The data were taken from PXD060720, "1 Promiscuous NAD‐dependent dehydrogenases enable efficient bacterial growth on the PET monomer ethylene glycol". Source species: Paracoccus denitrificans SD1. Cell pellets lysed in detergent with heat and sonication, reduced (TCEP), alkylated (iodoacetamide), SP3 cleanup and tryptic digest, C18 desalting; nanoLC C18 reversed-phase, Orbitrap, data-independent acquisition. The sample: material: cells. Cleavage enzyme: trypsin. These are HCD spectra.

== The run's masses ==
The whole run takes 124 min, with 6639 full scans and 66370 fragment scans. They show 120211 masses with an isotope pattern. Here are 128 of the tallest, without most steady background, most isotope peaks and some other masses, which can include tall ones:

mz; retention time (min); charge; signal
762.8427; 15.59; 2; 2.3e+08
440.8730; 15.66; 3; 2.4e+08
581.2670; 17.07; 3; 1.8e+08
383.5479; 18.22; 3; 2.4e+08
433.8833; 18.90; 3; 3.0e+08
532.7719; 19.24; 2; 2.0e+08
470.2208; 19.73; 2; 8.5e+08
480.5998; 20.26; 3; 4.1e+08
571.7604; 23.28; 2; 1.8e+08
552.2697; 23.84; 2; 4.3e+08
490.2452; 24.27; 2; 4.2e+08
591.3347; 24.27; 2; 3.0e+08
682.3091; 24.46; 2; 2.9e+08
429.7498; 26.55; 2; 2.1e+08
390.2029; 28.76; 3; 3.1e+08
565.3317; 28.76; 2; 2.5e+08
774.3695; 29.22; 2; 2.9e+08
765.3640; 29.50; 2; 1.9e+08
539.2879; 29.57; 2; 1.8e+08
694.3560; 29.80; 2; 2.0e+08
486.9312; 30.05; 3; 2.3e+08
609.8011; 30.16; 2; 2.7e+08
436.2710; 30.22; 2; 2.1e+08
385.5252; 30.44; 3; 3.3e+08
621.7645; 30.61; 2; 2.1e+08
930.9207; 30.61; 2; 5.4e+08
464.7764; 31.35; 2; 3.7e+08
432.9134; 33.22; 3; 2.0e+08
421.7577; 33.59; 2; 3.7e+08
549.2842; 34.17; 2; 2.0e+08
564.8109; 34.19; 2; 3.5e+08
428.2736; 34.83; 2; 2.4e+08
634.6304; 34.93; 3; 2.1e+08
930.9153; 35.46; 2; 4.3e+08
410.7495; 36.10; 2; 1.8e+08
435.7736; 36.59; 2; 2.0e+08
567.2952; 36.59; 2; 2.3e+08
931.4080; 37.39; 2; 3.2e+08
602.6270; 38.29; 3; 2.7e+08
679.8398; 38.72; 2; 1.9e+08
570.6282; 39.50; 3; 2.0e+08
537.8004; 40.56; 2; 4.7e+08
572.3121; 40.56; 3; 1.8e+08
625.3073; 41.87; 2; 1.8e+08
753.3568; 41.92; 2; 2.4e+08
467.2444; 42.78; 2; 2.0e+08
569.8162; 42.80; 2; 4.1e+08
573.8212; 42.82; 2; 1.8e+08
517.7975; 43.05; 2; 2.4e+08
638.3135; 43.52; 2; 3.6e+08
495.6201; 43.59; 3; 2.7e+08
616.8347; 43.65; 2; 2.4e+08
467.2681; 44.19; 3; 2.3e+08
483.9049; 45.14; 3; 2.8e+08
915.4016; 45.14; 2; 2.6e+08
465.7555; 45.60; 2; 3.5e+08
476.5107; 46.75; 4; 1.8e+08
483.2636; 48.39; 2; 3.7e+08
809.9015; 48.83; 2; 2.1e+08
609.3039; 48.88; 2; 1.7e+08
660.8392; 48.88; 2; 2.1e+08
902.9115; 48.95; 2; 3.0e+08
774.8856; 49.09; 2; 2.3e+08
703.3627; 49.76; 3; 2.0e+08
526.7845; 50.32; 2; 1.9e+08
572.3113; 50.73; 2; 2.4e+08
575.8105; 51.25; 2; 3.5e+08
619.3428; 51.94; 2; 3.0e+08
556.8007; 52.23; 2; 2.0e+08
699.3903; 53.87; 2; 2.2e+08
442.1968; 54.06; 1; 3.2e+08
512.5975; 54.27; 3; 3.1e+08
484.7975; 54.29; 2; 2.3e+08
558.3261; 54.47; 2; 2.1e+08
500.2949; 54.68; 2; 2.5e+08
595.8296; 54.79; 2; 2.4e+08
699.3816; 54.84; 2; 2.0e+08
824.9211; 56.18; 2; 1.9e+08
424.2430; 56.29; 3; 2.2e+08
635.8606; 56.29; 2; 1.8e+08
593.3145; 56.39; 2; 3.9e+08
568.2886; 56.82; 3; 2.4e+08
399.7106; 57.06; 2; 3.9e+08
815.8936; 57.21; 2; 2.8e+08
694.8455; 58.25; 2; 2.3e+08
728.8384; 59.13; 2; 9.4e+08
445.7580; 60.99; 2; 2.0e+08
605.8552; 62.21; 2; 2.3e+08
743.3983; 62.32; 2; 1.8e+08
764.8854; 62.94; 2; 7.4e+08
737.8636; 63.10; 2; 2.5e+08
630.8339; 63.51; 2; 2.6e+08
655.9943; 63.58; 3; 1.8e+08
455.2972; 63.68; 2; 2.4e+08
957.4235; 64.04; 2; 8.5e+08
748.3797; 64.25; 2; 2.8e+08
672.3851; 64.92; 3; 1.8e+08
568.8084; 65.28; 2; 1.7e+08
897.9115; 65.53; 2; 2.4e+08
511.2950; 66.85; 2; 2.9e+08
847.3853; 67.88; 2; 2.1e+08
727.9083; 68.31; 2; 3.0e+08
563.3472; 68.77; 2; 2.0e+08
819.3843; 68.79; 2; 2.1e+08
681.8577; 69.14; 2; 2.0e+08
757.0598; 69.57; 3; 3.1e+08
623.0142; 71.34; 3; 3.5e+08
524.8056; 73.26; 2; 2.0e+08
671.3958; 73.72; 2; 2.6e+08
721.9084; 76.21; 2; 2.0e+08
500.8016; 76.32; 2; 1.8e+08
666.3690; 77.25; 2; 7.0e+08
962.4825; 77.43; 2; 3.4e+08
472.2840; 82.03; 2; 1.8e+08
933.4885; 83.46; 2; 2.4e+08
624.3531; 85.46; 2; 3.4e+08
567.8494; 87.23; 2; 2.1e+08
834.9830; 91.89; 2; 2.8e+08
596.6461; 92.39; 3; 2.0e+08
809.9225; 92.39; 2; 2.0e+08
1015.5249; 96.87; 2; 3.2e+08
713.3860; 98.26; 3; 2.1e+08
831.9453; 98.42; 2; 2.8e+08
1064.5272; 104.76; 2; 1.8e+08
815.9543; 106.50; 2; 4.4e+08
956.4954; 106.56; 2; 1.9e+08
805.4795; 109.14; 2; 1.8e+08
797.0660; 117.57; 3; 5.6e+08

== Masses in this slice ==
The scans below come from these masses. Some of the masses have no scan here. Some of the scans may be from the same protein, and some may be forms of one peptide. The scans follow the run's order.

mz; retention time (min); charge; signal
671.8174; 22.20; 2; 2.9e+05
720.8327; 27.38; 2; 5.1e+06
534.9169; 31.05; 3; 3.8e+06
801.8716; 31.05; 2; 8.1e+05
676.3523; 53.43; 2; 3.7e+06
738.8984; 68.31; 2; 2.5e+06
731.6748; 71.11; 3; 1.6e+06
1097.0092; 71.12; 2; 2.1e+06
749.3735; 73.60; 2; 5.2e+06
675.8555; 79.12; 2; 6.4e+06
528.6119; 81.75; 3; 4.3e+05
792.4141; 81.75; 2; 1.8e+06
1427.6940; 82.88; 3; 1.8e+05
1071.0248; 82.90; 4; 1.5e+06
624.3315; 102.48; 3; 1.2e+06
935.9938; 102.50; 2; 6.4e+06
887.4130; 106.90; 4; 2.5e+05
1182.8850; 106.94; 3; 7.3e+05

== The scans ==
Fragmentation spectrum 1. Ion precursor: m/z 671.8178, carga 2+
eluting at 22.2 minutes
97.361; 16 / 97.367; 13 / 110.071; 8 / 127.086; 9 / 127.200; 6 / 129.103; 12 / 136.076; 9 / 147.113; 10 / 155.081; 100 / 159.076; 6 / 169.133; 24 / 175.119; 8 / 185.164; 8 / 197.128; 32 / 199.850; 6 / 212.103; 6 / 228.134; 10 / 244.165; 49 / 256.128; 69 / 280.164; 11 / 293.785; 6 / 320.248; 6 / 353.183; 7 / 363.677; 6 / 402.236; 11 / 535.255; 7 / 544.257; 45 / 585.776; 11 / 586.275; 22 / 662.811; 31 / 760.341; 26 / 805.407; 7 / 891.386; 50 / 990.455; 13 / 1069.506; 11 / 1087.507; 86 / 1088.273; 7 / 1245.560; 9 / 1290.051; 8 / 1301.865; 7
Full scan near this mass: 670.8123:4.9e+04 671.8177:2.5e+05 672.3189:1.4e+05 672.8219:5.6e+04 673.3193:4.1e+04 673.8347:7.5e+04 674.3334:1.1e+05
ID: PGTPVMNEDGTPK
Estimated confidence: near certain, 99%
Other contenders: none in contention
Source protein: Carbohydrate ABC transporter substrate-binding protein, CUT1 family (Pden_4387, A1BAA7)
Interpreted peaks: 127.086 is a(2), 129.103 is y(1)-H2O, 147.113 is y(1), 155.081 is b(2), 159.076 is GT internal, 169.133 is PV-CO internal, 197.128 is PV internal, 228.134 is a(3), 244.165 is y(2), 256.128 is b(3), 353.183 is b(4), 402.236 is y(4), 535.255 is y(10)-H2O++, 544.257 is y(10)++, 585.776 is y(11)-H2O++, 662.811 is prec-H2O++, 760.341 is y(7), 891.386 is y(8), 990.455 is y(9), 1069.506 is y(10)-H2O, 1087.507 is y(10)

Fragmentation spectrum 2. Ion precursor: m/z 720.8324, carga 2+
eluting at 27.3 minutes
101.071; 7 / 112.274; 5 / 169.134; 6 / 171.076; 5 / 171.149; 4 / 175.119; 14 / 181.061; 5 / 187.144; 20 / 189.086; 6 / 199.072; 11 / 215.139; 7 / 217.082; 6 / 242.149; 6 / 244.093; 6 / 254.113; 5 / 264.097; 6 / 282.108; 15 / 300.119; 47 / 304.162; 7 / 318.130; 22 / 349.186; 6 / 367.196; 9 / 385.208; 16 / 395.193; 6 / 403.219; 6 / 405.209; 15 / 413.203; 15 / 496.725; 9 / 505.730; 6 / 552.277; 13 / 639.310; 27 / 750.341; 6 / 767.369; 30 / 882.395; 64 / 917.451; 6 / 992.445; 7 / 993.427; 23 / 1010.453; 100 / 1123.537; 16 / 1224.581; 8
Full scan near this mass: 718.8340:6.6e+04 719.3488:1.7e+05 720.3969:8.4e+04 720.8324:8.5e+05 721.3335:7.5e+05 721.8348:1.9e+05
ID: ESTIQDQSFTER
Estimated confidence: near certain, 99%
Other contenders: none in contention
Source protein: Carbohydrate ABC transporter substrate-binding protein, CUT1 family (Pden_4387, A1BAA7)
Interpreted peaks: 101.071 is imm(Q), 175.119 is y(1), 187.144 is TI-CO internal, 189.086 is a(2), 199.072 is b(2)-H2O, 215.139 is TI internal, 217.082 is b(2), 242.149 is IQ internal, 244.093 is QD internal, 300.119 is b(3)-H2O, 304.162 is y(2), 318.130 is b(3), 405.209 is y(3), 413.203 is b(4)-H2O, 496.725 is y(8)-H2O++, 505.730 is y(8)++, 552.277 is y(4), 639.310 is y(5), 750.341 is y(6)-NH3, 767.369 is y(6), 882.395 is y(7), 992.445 is y(8)-H2O, 993.427 is y(8)-NH3, 1010.453 is y(8), 1123.537 is y(9), 1224.581 is y(10)

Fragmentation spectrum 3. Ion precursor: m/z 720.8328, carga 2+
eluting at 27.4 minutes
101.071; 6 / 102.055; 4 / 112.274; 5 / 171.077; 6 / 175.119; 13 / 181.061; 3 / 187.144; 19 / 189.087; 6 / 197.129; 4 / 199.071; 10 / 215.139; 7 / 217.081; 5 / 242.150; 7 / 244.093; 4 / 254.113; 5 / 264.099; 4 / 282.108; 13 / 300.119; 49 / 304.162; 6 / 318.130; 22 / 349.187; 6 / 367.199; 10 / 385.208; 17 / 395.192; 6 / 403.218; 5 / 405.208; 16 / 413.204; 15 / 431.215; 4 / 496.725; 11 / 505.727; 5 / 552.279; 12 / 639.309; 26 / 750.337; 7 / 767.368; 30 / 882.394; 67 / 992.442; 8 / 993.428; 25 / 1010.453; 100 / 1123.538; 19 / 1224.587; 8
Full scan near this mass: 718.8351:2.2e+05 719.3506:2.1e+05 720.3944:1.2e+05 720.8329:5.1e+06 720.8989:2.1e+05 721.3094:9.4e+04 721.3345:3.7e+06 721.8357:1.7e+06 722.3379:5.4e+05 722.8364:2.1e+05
Same precursor as scan 2 and at about the same time. Recurring here: scan 2's y(4), y(5), y(6), y(7), y(8), y(8)++, y(9) and y(10).
ID: ESTIQDQSFTER
Estimated confidence: near certain, 99%
Other contenders: none in contention
Source protein: Carbohydrate ABC transporter substrate-binding protein, CUT1 family (Pden_4387, A1BAA7)
Interpreted peaks: 101.071 is imm(Q), 102.055 is a(1), 175.119 is y(1), 187.144 is TI-CO internal, 189.087 is a(2), 197.129 is TI-H2O internal, 199.071 is b(2)-H2O, 215.139 is TI internal, 217.081 is b(2), 242.150 is IQ internal, 244.093 is QD internal, 300.119 is b(3)-H2O, 304.162 is y(2), 318.130 is b(3), 403.218 is a(4), 405.208 is y(3), 413.204 is b(4)-H2O, 431.215 is b(4), 496.725 is y(8)-H2O++, 505.727 is y(8)++, 552.279 is y(4), 639.309 is y(5), 750.337 is y(6)-NH3, 767.368 is y(6), 882.394 is y(7), 992.442 is y(8)-H2O, 993.428 is y(8)-NH3, 1010.453 is y(8), 1123.538 is y(9), 1224.587 is y(10)

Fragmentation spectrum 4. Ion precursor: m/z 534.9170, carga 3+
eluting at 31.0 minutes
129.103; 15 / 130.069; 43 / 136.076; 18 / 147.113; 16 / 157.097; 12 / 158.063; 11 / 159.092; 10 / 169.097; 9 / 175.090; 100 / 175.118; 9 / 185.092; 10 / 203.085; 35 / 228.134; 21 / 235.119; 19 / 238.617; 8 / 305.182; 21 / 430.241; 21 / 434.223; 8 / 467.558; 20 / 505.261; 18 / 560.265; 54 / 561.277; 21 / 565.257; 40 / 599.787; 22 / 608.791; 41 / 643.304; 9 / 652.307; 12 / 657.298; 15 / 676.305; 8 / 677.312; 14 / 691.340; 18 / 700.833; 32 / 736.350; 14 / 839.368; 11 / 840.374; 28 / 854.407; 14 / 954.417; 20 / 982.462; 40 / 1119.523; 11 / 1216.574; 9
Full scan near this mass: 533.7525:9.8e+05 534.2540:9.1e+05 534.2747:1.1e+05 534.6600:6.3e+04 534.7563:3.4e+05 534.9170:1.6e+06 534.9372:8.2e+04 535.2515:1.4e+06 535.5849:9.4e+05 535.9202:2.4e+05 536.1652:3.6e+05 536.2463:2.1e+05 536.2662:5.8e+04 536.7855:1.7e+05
ID: MAPSPHGAYWAEGTK
Estimated confidence: near certain, 99%
Other contenders: none in contention
Source protein: Carbohydrate ABC transporter substrate-binding protein, CUT1 family (Pden_4387, A1BAA7)
Interpreted peaks: 129.103 is y(1)-H2O, 136.076 is imm(Y), 147.113 is y(1), 157.097 is PS-CO internal, 159.092 is imm(W), 169.097 is AP internal, 175.090 is a(2), 185.092 is PS internal, 203.085 is b(2), 235.119 is PH internal, 305.182 is y(3), 434.223 is y(4), 467.558 is y(13)+++, 505.261 is y(5), 560.265 is y(10)++, 599.787 is y(11)-H2O++, 608.791 is y(11)++, 643.304 is y(12)-H2O++, 652.307 is y(12)++, 691.340 is y(6), 700.833 is y(13)++, 736.350 is y(14)++, 854.407 is y(7), 982.462 is y(9), 1119.523 is y(10), 1216.574 is y(11)
Probable co-eluting peptide: INYDMPGTR/2 at m/z 533.75, with 175.118 is y(1), 228.134 is b(2), 430.241 is y(4), 561.277 is y(5), 676.305 is y(6), 839.368 is y(7)

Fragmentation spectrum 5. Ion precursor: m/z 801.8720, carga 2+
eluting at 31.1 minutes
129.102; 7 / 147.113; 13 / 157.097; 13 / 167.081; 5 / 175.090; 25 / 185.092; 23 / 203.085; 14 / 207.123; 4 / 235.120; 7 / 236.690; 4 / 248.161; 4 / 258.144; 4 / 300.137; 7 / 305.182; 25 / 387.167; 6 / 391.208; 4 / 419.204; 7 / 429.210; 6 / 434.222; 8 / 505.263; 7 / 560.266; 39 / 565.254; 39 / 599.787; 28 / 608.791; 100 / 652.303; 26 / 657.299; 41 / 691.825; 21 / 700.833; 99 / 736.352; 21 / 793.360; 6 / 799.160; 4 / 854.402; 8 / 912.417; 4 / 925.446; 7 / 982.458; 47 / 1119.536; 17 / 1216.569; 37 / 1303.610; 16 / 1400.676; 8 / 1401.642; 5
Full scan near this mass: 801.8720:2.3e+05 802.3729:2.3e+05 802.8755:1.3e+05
Same neutral mass as scan 4, in a different charge state and at about the same time. Recurring here: that scan's y(9), y(10), y(10)++, y(11), y(11)++, y(12)++, y(13)++ and y(14)++.
ID: MAPSPHGAYWAEGTK
Estimated confidence: near certain, 99%
Other contenders: none in contention
Source protein: Carbohydrate ABC transporter substrate-binding protein, CUT1 family (Pden_4387, A1BAA7)
Interpreted peaks: 129.102 is y(1)-H2O, 147.113 is y(1), 157.097 is PS-CO internal, 167.081 is PS-H2O internal, 175.090 is a(2), 185.092 is PS internal, 203.085 is b(2), 207.123 is PH-CO internal, 235.120 is PH internal, 248.161 is y(2), 300.137 is b(3), 305.182 is y(3), 387.167 is b(4), 419.204 is PSPH internal, 434.222 is y(4), 505.263 is y(5), 560.266 is y(10)++, 599.787 is y(11)-H2O++, 608.791 is y(11)++, 652.303 is y(12)++, 691.825 is y(13)-H2O++, 700.833 is y(13)++, 736.352 is y(14)++, 793.360 is prec-NH3++, 854.402 is y(7), 912.417 is b(9), 925.446 is y(8), 982.458 is y(9), 1119.536 is y(10), 1216.569 is y(11), 1303.610 is y(12), 1400.676 is y(13)

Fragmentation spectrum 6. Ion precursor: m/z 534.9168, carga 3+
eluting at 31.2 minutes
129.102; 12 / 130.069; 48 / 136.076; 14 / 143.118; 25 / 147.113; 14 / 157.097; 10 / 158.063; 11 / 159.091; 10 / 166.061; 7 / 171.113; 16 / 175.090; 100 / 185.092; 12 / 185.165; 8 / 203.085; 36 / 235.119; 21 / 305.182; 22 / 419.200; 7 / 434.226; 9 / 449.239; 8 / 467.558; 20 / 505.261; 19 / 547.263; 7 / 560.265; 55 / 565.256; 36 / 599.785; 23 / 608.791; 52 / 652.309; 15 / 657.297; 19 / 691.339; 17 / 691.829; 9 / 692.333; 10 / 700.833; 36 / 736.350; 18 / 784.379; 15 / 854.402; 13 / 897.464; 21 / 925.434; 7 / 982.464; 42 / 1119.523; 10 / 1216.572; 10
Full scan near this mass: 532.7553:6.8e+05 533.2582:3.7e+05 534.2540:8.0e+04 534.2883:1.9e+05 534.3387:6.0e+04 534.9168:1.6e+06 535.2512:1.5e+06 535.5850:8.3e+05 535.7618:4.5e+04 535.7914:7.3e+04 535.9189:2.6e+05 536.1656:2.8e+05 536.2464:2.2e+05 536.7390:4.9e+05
Same precursor as scan 4 and at about the same time. Recurring here: that scan's y(10), y(10)++, y(11), y(11)++, y(12)++, y(13)++, y(13)+++ and y(14)++.
ID: MAPSPHGAYWAEGTK
Estimated confidence: near certain, 99%
Other contenders: none in contention
Source protein: Carbohydrate ABC transporter substrate-binding protein, CUT1 family (Pden_4387, A1BAA7)
Interpreted peaks: 129.102 is y(1)-H2O, 136.076 is imm(Y), 147.113 is y(1), 157.097 is PS-CO internal, 159.091 is imm(W), 175.090 is a(2), 185.092 is PS internal, 203.085 is b(2), 235.119 is PH internal, 305.182 is y(3), 419.200 is PSPH internal, 434.226 is y(4), 467.558 is y(13)+++, 505.261 is y(5), 547.263 is PSPHGA internal, 560.265 is y(10)++, 599.785 is y(11)-H2O++, 608.791 is y(11)++, 652.309 is y(12)++, 691.339 is y(6), 691.829 is y(13)-H2O++, 692.333 is y(13)-H2O++ M+1, 700.833 is y(13)++, 736.350 is y(14)++, 854.402 is y(7), 925.434 is y(8), 982.464 is y(9), 1119.523 is y(10), 1216.572 is y(11)

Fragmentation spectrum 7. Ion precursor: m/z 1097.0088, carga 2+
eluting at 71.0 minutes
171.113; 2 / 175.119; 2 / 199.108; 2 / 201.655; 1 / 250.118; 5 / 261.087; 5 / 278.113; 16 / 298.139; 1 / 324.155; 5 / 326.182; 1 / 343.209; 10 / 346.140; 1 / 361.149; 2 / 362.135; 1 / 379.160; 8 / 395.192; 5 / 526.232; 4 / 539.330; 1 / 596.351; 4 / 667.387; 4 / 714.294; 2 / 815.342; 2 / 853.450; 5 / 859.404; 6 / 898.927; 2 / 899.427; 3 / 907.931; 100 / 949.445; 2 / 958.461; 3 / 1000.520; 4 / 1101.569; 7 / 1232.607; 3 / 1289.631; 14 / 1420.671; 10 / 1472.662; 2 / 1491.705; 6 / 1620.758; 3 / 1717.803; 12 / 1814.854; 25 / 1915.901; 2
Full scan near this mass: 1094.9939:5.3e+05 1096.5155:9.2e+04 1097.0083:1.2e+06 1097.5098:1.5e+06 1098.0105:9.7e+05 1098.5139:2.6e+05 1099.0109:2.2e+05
ID: NYTPPEAMGMTFGEAGPVPAR
Estimated confidence: near certain, 99%
Other contenders: none in contention
Source protein: Carbohydrate ABC transporter substrate-binding protein, CUT1 family (Pden_4387, A1BAA7)
Interpreted peaks: 171.113 is TP-CO internal, 175.119 is y(1), 199.108 is TP internal, 250.118 is a(2), 261.087 is b(2)-NH3, 278.113 is b(2), 298.139 is PEA internal, 324.155 is PPE internal, 326.182 is y(3)-NH3, 343.209 is y(3), 361.149 is b(3)-H2O, 362.135 is b(3)-NH3, 379.160 is b(3), 395.192 is PPEA internal, 526.232 is PPEAM internal, 539.330 is y(5), 596.351 is y(6), 667.387 is y(7), 853.450 is y(9), 859.404 is y(17)++, 898.927 is y(18)-H2O++, 899.427 is y(18)-H2O++ M+1, 907.931 is y(18)++, 949.445 is y(19)-H2O++, 958.461 is y(19)++, 1000.520 is y(10), 1101.569 is y(11), 1232.607 is y(12), 1289.631 is y(13), 1420.671 is y(14), 1491.705 is y(15), 1620.758 is y(16), 1717.803 is y(17), 1814.854 is y(18), 1915.901 is y(19)

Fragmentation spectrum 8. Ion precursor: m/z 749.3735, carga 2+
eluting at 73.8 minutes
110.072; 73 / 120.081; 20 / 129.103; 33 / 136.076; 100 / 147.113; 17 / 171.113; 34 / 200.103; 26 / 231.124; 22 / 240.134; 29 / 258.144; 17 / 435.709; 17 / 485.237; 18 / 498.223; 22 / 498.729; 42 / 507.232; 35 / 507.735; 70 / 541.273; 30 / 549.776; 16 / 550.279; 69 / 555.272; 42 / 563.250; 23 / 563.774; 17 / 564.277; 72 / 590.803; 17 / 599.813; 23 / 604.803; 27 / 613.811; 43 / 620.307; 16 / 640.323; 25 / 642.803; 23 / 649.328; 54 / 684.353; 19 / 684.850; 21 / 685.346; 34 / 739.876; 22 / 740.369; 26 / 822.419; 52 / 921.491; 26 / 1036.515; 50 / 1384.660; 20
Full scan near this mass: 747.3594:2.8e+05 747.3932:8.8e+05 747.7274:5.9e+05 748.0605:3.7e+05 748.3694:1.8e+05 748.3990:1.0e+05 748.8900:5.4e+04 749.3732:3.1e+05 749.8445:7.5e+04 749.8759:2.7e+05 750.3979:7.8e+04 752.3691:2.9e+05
ID: IGYQDVGSWTLMK
Estimated confidence: near certain, 99%
Other contenders: none in contention
Source protein: Carbohydrate ABC transporter substrate-binding protein, CUT1 family (Pden_4387, A1BAA7)
Interpreted peaks: 129.103 is y(1)-H2O, 136.076 is imm(Y), 147.113 is y(1), 171.113 is b(2), 740.369 is prec-H2O++, 822.419 is y(7), 921.491 is y(8), 1036.515 is y(9), 1384.660 is y(12)

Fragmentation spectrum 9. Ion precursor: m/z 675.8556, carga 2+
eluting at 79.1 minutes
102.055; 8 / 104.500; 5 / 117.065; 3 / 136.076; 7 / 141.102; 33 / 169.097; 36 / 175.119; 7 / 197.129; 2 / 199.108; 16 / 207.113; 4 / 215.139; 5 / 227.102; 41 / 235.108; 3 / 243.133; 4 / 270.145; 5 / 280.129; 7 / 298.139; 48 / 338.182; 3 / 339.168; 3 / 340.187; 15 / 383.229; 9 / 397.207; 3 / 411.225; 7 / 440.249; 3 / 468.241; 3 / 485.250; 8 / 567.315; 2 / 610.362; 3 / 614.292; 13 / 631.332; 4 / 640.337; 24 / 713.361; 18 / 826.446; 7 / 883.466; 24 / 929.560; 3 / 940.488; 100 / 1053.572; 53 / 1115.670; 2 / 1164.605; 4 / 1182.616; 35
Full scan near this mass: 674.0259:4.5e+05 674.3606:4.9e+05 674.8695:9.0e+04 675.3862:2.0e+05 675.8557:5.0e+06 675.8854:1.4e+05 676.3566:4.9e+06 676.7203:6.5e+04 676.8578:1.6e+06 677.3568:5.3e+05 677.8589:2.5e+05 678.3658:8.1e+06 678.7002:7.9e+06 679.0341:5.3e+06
ID: APELGGLVEFYR
Estimated confidence: near certain, 99%
Other contenders: none in contention
Source protein: Carbohydrate ABC transporter substrate-binding protein, CUT1 family (Pden_4387, A1BAA7)
Interpreted peaks: 102.055 is imm(E), 136.076 is imm(Y), 141.102 is a(2), 169.097 is b(2), 175.119 is y(1), 199.108 is PE-CO internal, 215.139 is EL-CO internal, 227.102 is PE internal, 243.133 is EL internal, 270.145 is a(3), 280.129 is b(3)-H2O, 298.139 is b(3), 338.182 is y(2), 340.187 is PEL internal, 383.229 is a(4), 397.207 is PELG internal, 411.225 is b(4), 440.249 is a(5), 468.241 is b(5), 485.250 is y(3), 567.315 is PELGGL internal, 614.292 is y(4), 631.332 is y(11)-H2O++, 640.337 is y(11)++, 713.361 is y(5), 826.446 is y(6), 883.466 is y(7), 940.488 is y(8), 1053.572 is y(9), 1164.605 is y(10)-H2O, 1182.616 is y(10)

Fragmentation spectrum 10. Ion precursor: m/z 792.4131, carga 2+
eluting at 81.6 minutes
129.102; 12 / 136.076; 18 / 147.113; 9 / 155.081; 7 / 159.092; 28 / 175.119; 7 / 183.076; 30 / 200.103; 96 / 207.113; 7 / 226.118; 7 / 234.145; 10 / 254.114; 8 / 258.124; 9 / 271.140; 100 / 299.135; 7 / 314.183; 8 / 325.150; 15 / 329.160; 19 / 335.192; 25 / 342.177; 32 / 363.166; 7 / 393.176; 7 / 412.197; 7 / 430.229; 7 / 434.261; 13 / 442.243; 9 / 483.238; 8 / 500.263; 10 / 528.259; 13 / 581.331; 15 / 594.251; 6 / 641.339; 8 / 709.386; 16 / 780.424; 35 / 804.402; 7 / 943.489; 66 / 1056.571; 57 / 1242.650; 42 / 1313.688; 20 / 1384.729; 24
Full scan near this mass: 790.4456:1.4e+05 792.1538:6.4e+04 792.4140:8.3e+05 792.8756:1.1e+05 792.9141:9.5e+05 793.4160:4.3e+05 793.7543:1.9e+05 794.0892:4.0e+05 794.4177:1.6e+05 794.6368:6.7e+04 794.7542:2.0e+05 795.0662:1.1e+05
ID: AQAAWLYAQFVTSK
Estimated confidence: near certain, 99%
Other contenders: none in contention
Source protein: Carbohydrate ABC transporter substrate-binding protein, CUT1 family (Pden_4387, A1BAA7)
Interpreted peaks: 129.102 is y(1)-H2O, 136.076 is imm(Y), 147.113 is y(1), 159.092 is imm(W), 183.076 is b(2)-NH3, 200.103 is b(2), 234.145 is y(2), 254.114 is b(3)-NH3, 258.124 is AW internal, 271.140 is b(3), 314.183 is a(4), 325.150 is b(4)-NH3, 329.160 is AAW internal, 335.192 is y(3), 342.177 is b(4), 363.166 is YAQ internal, 434.261 is y(4), 442.243 is AAWL internal, 500.263 is a(5), 528.259 is b(5), 581.331 is y(5), 641.339 is b(6), 709.386 is y(6), 780.424 is y(7), 804.402 is b(7), 943.489 is y(8), 1056.571 is y(9), 1242.650 is y(10), 1313.688 is y(11), 1384.729 is y(12)

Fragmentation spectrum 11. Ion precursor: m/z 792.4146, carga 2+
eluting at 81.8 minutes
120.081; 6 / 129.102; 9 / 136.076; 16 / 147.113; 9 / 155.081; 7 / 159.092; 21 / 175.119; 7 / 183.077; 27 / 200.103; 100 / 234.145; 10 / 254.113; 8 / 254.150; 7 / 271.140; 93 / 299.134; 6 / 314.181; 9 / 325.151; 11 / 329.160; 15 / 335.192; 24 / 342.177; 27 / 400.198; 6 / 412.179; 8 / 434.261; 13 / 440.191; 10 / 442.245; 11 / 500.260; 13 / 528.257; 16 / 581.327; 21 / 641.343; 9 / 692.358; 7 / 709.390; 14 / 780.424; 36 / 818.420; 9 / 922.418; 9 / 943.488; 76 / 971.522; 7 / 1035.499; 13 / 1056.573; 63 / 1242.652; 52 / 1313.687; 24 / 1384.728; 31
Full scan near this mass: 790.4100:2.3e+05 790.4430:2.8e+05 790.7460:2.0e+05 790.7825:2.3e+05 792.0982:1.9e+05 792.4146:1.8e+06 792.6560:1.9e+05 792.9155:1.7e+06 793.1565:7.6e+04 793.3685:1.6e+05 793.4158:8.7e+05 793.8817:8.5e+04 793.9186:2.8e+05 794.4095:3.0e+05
The same precursor as scan 10 and at about the same time. Shared peaks include scan 10's y(5), y(6), y(7), y(8), y(9), y(10), y(11) and y(12).
ID: AQAAWLYAQFVTSK
Estimated confidence: near certain, 99%
Other contenders: none in contention
Source protein: Carbohydrate ABC transporter substrate-binding protein, CUT1 family (Pden_4387, A1BAA7)
Interpreted peaks: 120.081 is imm(F), 129.102 is y(1)-H2O, 136.076 is imm(Y), 147.113 is y(1), 159.092 is imm(W), 183.077 is b(2)-NH3, 200.103 is b(2), 234.145 is y(2), 254.113 is b(3)-NH3, 271.140 is b(3), 314.181 is a(4), 325.151 is b(4)-NH3, 329.160 is AAW internal, 335.192 is y(3), 342.177 is b(4), 434.261 is y(4), 442.245 is AAWL internal, 500.260 is a(5), 528.257 is b(5), 581.327 is y(5), 641.343 is b(6), 692.358 is y(6)-NH3, 709.390 is y(6), 780.424 is y(7), 943.488 is y(8), 1056.573 is y(9), 1242.652 is y(10), 1313.687 is y(11), 1384.728 is y(12)

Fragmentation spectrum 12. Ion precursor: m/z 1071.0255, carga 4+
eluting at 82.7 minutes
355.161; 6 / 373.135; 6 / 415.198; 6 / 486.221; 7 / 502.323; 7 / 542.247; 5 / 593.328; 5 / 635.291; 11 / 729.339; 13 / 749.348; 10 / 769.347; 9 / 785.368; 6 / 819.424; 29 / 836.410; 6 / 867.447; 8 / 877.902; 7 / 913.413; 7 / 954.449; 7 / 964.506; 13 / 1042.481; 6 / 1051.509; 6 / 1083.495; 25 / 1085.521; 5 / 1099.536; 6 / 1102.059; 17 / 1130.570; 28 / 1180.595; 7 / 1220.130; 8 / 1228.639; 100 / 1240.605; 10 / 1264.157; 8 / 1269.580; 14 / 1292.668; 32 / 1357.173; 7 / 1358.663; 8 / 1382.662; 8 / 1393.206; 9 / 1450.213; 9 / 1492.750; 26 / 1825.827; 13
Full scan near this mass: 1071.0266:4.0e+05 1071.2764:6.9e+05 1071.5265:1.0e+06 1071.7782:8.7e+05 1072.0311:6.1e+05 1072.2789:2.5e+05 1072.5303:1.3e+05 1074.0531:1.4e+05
ID: LNEEKDPQEWLDAEGAPVGPLENEKPQGETISYDELIK
Estimated confidence: very likely, 90%
Other contenders: none in contention
Source protein: Carbohydrate ABC transporter substrate-binding protein, CUT1 family (Pden_4387, A1BAA7)
Interpreted peaks: 355.161 is PQE internal, 373.135 is NEE internal, 415.198 is WLD internal, 486.221 is b(4), 502.323 is y(4), 542.247 is b(9)++, 593.328 is PVGPLE internal, 635.291 is b(10)++, 729.339 is b(6), 749.348 is b(12)++, 769.347 is PQEWLD internal, 819.424 is y(22)+++, 867.447 is y(7), 877.902 is b(15)++, 913.413 is b(16)++, 954.449 is b(8), 1083.495 is b(9), 1102.059 is y(19)++, 1130.570 is y(20)++, 1220.130 is y(22)-NH3++, 1228.639 is y(22)++, 1264.157 is y(23)++, 1269.580 is b(10), 1292.668 is y(24)++, 1357.173 is y(25)++, 1382.662 is b(11), 1450.213 is y(27)++, 1492.750 is y(13), 1825.827 is b(16)

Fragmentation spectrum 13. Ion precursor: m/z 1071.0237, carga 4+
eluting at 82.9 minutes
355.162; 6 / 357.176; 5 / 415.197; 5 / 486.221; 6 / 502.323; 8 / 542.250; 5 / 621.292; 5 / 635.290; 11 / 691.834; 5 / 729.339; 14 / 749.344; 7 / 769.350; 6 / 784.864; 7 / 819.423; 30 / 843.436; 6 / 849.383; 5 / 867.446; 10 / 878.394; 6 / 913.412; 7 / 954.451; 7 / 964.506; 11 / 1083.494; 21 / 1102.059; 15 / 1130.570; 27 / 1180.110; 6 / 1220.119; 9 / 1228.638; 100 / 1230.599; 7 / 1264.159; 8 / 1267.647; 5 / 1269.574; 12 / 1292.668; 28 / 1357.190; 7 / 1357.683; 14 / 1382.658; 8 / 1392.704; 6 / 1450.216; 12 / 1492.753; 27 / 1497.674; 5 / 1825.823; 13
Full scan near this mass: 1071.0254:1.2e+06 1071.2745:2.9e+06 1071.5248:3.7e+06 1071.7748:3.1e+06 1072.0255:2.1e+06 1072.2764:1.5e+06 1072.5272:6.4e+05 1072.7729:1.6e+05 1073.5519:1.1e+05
Same precursor as scan 12 and at about the same time. Shared peaks include scan 12's y(19)++, y(20)++, y(22)++, y(22)+++, y(23)++, y(24)++, y(25)++ and y(27)++.
ID: LNEEKDPQEWLDAEGAPVGPLENEKPQGETISYDELIK
Estimated confidence: near certain, 99%
Other contenders: none in contention
Source protein: Carbohydrate ABC transporter substrate-binding protein, CUT1 family (Pden_4387, A1BAA7)
Interpreted peaks: 355.162 is PQE internal, 357.176 is b(3), 415.197 is WLD internal, 486.221 is b(4), 502.323 is y(4), 542.250 is b(9)++, 635.290 is b(10)++, 691.834 is b(11)++, 729.339 is b(6), 749.344 is b(12)++, 769.350 is PQEWLD internal, 784.864 is b(13)++, 819.423 is y(22)+++, 849.383 is b(14)++, 867.446 is y(7), 913.412 is b(16)++, 954.451 is b(8), 1083.494 is b(9), 1102.059 is y(19)++, 1130.570 is y(20)++, 1180.110 is y(21)++, 1220.119 is y(22)-NH3++, 1228.638 is y(22)++, 1264.159 is y(23)++, 1267.647 is y(11), 1269.574 is b(10), 1292.668 is y(24)++, 1357.190 is y(25)++, 1357.683 is y(25)++ M+1, 1382.658 is b(11), 1392.704 is y(26)++, 1450.216 is y(27)++, 1492.753 is y(13), 1497.674 is b(12), 1825.823 is b(16)

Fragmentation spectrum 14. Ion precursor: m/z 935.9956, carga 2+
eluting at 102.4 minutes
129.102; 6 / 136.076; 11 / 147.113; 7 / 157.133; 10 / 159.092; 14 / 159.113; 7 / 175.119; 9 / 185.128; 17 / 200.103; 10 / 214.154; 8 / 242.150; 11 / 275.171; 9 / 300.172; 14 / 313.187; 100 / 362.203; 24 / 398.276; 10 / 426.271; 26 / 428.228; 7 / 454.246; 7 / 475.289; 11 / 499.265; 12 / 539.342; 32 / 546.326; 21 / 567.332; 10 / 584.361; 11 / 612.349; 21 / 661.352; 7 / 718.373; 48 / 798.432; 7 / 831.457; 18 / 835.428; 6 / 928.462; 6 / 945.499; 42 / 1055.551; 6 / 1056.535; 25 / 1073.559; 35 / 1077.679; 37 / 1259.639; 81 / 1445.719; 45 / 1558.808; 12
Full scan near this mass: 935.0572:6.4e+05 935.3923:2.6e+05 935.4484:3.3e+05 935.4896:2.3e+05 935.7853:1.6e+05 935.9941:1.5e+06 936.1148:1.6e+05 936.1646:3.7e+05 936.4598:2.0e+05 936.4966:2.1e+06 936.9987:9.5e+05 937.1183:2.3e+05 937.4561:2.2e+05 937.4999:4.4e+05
ID: LAQLWWQNIGDALSGAK
Estimated confidence: near certain, 99%
Other contenders: none in contention
Source protein: Carbohydrate ABC transporter substrate-binding protein, CUT1 family (Pden_4387, A1BAA7)
Interpreted peaks: 129.102 is y(1)-H2O, 147.113 is y(1), 157.133 is a(2), 159.092 is imm(W), 185.128 is b(2), 200.103 is AQ internal, 214.154 is QL-CO internal, 242.150 is QL internal, 275.171 is y(3), 300.172 is LW internal, 313.187 is b(3), 362.203 is y(4), 398.276 is a(4), 426.271 is b(4), 428.228 is QLW internal, 475.289 is y(5), 499.265 is AQLW internal, 546.326 is y(6), 612.349 is b(5), 661.352 is y(7), 718.373 is y(8), 798.432 is b(6), 831.457 is y(9), 835.428 is y(15)-NH3++, 945.499 is y(10), 1055.551 is y(11)-H2O, 1056.535 is y(11)-NH3, 1073.559 is y(11), 1259.639 is y(12), 1445.719 is y(13), 1558.808 is y(14)

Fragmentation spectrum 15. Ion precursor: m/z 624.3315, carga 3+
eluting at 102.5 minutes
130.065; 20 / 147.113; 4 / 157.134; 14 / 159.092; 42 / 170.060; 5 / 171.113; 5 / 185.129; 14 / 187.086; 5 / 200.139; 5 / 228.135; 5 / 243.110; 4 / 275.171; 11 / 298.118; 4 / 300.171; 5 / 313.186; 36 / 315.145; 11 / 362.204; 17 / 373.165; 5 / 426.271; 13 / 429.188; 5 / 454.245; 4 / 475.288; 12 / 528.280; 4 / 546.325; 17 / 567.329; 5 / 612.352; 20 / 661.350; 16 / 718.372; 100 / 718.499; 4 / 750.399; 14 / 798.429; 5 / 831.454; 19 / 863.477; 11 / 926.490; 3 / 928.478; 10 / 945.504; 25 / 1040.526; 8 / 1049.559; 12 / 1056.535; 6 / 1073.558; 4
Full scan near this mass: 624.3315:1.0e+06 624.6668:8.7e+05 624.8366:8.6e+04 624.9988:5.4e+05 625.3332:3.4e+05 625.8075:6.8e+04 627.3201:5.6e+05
Same neutral mass as scan 14, in a different charge state and at about the same time. The peaks in common include scan 14's y(4), y(5), y(6), y(7), y(8), y(9), y(10) and y(11).
ID: LAQLWWQNIGDALSGAK
Estimated confidence: near certain, 99%
Other contenders: none in contention
Source protein: Carbohydrate ABC transporter substrate-binding protein, CUT1 family (Pden_4387, A1BAA7)
Interpreted peaks: 147.113 is y(1), 157.134 is a(2), 159.092 is imm(W), 171.113 is IG internal, 185.129 is b(2), 200.139 is y(2)-H2O, 228.135 is NI internal, 243.110 is QN internal, 275.171 is y(3), 300.171 is LW internal, 313.186 is b(3), 315.145 is WQ internal, 362.204 is y(4), 373.165 is WW internal, 426.271 is b(4), 429.188 is WQN internal, 475.288 is y(5), 528.280 is y(11)-H2O++, 546.325 is y(6), 612.352 is b(5), 661.350 is y(7), 718.372 is y(8), 798.429 is b(6), 831.454 is y(9), 926.490 is b(7), 928.478 is y(10)-NH3, 945.504 is y(10), 1040.526 is b(8), 1056.535 is y(11)-NH3, 1073.558 is y(11)

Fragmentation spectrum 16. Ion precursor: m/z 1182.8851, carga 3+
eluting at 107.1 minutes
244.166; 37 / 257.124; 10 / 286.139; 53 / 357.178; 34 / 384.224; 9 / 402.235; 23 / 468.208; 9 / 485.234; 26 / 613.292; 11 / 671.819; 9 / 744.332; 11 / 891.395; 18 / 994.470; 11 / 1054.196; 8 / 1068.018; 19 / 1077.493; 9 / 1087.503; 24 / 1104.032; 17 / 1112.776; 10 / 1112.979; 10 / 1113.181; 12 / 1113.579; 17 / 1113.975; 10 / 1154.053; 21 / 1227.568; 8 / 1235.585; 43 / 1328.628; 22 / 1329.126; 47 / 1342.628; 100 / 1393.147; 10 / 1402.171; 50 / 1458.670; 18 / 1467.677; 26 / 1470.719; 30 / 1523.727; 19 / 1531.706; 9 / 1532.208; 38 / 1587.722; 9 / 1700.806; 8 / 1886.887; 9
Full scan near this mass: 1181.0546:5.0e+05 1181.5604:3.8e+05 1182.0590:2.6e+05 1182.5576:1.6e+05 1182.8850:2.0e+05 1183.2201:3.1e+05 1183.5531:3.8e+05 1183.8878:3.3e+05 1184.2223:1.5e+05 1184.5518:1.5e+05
Compared with scan 1, this peptide measures about 2204.01 Da heavier. Shared peaks include that scan's y(2), y(4) and y(10).
ID: GDIAQQMFWYTAFTADMVKPGTPVMNEDGTPK
Estimated confidence: near certain, 99%
Other contenders: none in contention
Source protein: Carbohydrate ABC transporter substrate-binding protein, CUT1 family (Pden_4387, A1BAA7)
Interpreted peaks: 244.166 is y(2), 257.124 is QQ internal, 286.139 is b(3), 357.178 is b(4), 384.224 is y(4)-H2O, 402.235 is y(4), 468.208 is b(5)-NH3, 485.234 is b(5), 613.292 is b(6), 671.819 is y(13)++, 744.332 is b(7), 891.395 is b(8), 994.470 is y(19)++, 1068.018 is y(20)++, 1077.493 is b(9), 1087.503 is y(10), 1154.053 is y(22)++, 1227.568 is y(12)-H2O, 1235.585 is y(23)++, 1328.628 is b(24)++, 1329.126 is b(24)++ M+1, 1342.628 is y(13), 1393.147 is y(25)-H2O++, 1402.171 is y(25)++, 1458.670 is y(26)-H2O++, 1467.677 is y(26)++, 1470.719 is y(14), 1531.706 is y(27)++, 1700.806 is y(16), 1886.887 is y(18)

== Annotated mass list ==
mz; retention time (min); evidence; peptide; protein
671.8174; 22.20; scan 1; PGTPVMNEDGTPK; Carbohydrate ABC transporter substrate-binding protein, CUT1 family (A1BAA7)
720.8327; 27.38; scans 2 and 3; ESTIQDQSFTER; Carbohydrate ABC transporter substrate-binding protein, CUT1 family (A1BAA7)
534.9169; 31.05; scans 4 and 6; MAPSPHGAYWAEGTK; Carbohydrate ABC transporter substrate-binding protein, CUT1 family (A1BAA7)
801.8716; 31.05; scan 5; MAPSPHGAYWAEGTK; Carbohydrate ABC transporter substrate-binding protein, CUT1 family (A1BAA7)
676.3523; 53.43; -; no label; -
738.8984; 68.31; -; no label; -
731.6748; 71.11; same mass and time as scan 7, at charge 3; NYTPPEAMGMTFGEAGPVPAR; Carbohydrate ABC transporter substrate-binding protein, CUT1 family (A1BAA7)
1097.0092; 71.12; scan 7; NYTPPEAMGMTFGEAGPVPAR; Carbohydrate ABC transporter substrate-binding protein, CUT1 family (A1BAA7)
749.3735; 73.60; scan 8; IGYQDVGSWTLMK; Carbohydrate ABC transporter substrate-binding protein, CUT1 family (A1BAA7)
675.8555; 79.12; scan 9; APELGGLVEFYR; Carbohydrate ABC transporter substrate-binding protein, CUT1 family (A1BAA7)
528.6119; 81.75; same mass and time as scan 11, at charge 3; AQAAWLYAQFVTSK; Carbohydrate ABC transporter substrate-binding protein, CUT1 family (A1BAA7)
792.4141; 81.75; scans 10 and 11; AQAAWLYAQFVTSK; Carbohydrate ABC transporter substrate-binding protein, CUT1 family (A1BAA7)
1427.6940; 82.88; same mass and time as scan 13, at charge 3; LNEEKDPQEWLDAEGAPVGPLENEKPQGETISYDELIK; Carbohydrate ABC transporter substrate-binding protein, CUT1 family (A1BAA7)
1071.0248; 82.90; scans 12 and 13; LNEEKDPQEWLDAEGAPVGPLENEKPQGETISYDELIK; Carbohydrate ABC transporter substrate-binding protein, CUT1 family (A1BAA7)
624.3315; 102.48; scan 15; LAQLWWQNIGDALSGAK; Carbohydrate ABC transporter substrate-binding protein, CUT1 family (A1BAA7)
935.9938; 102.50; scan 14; LAQLWWQNIGDALSGAK; Carbohydrate ABC transporter substrate-binding protein, CUT1 family (A1BAA7)
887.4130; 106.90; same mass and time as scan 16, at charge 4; GDIAQQMFWYTAFTADMVKPGTPVMNEDGTPK; Carbohydrate ABC transporter substrate-binding protein, CUT1 family (A1BAA7)
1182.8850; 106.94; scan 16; GDIAQQMFWYTAFTADMVKPGTPVMNEDGTPK; Carbohydrate ABC transporter substrate-binding protein, CUT1 family (A1BAA7)

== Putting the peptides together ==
- Scans 1, 2, 3, 4, 5, 6, 7, 8, 9, 10, 11, 12, 13, 14, 15 and 16: 10 peptides of Carbohydrate ABC transporter substrate-binding protein, CUT1 family (Pden_4387, A1BAA7). These scans cover residues 323-375, 378-405, 412-425, 441-464, 484-500 and 533-570 of its 573 residues.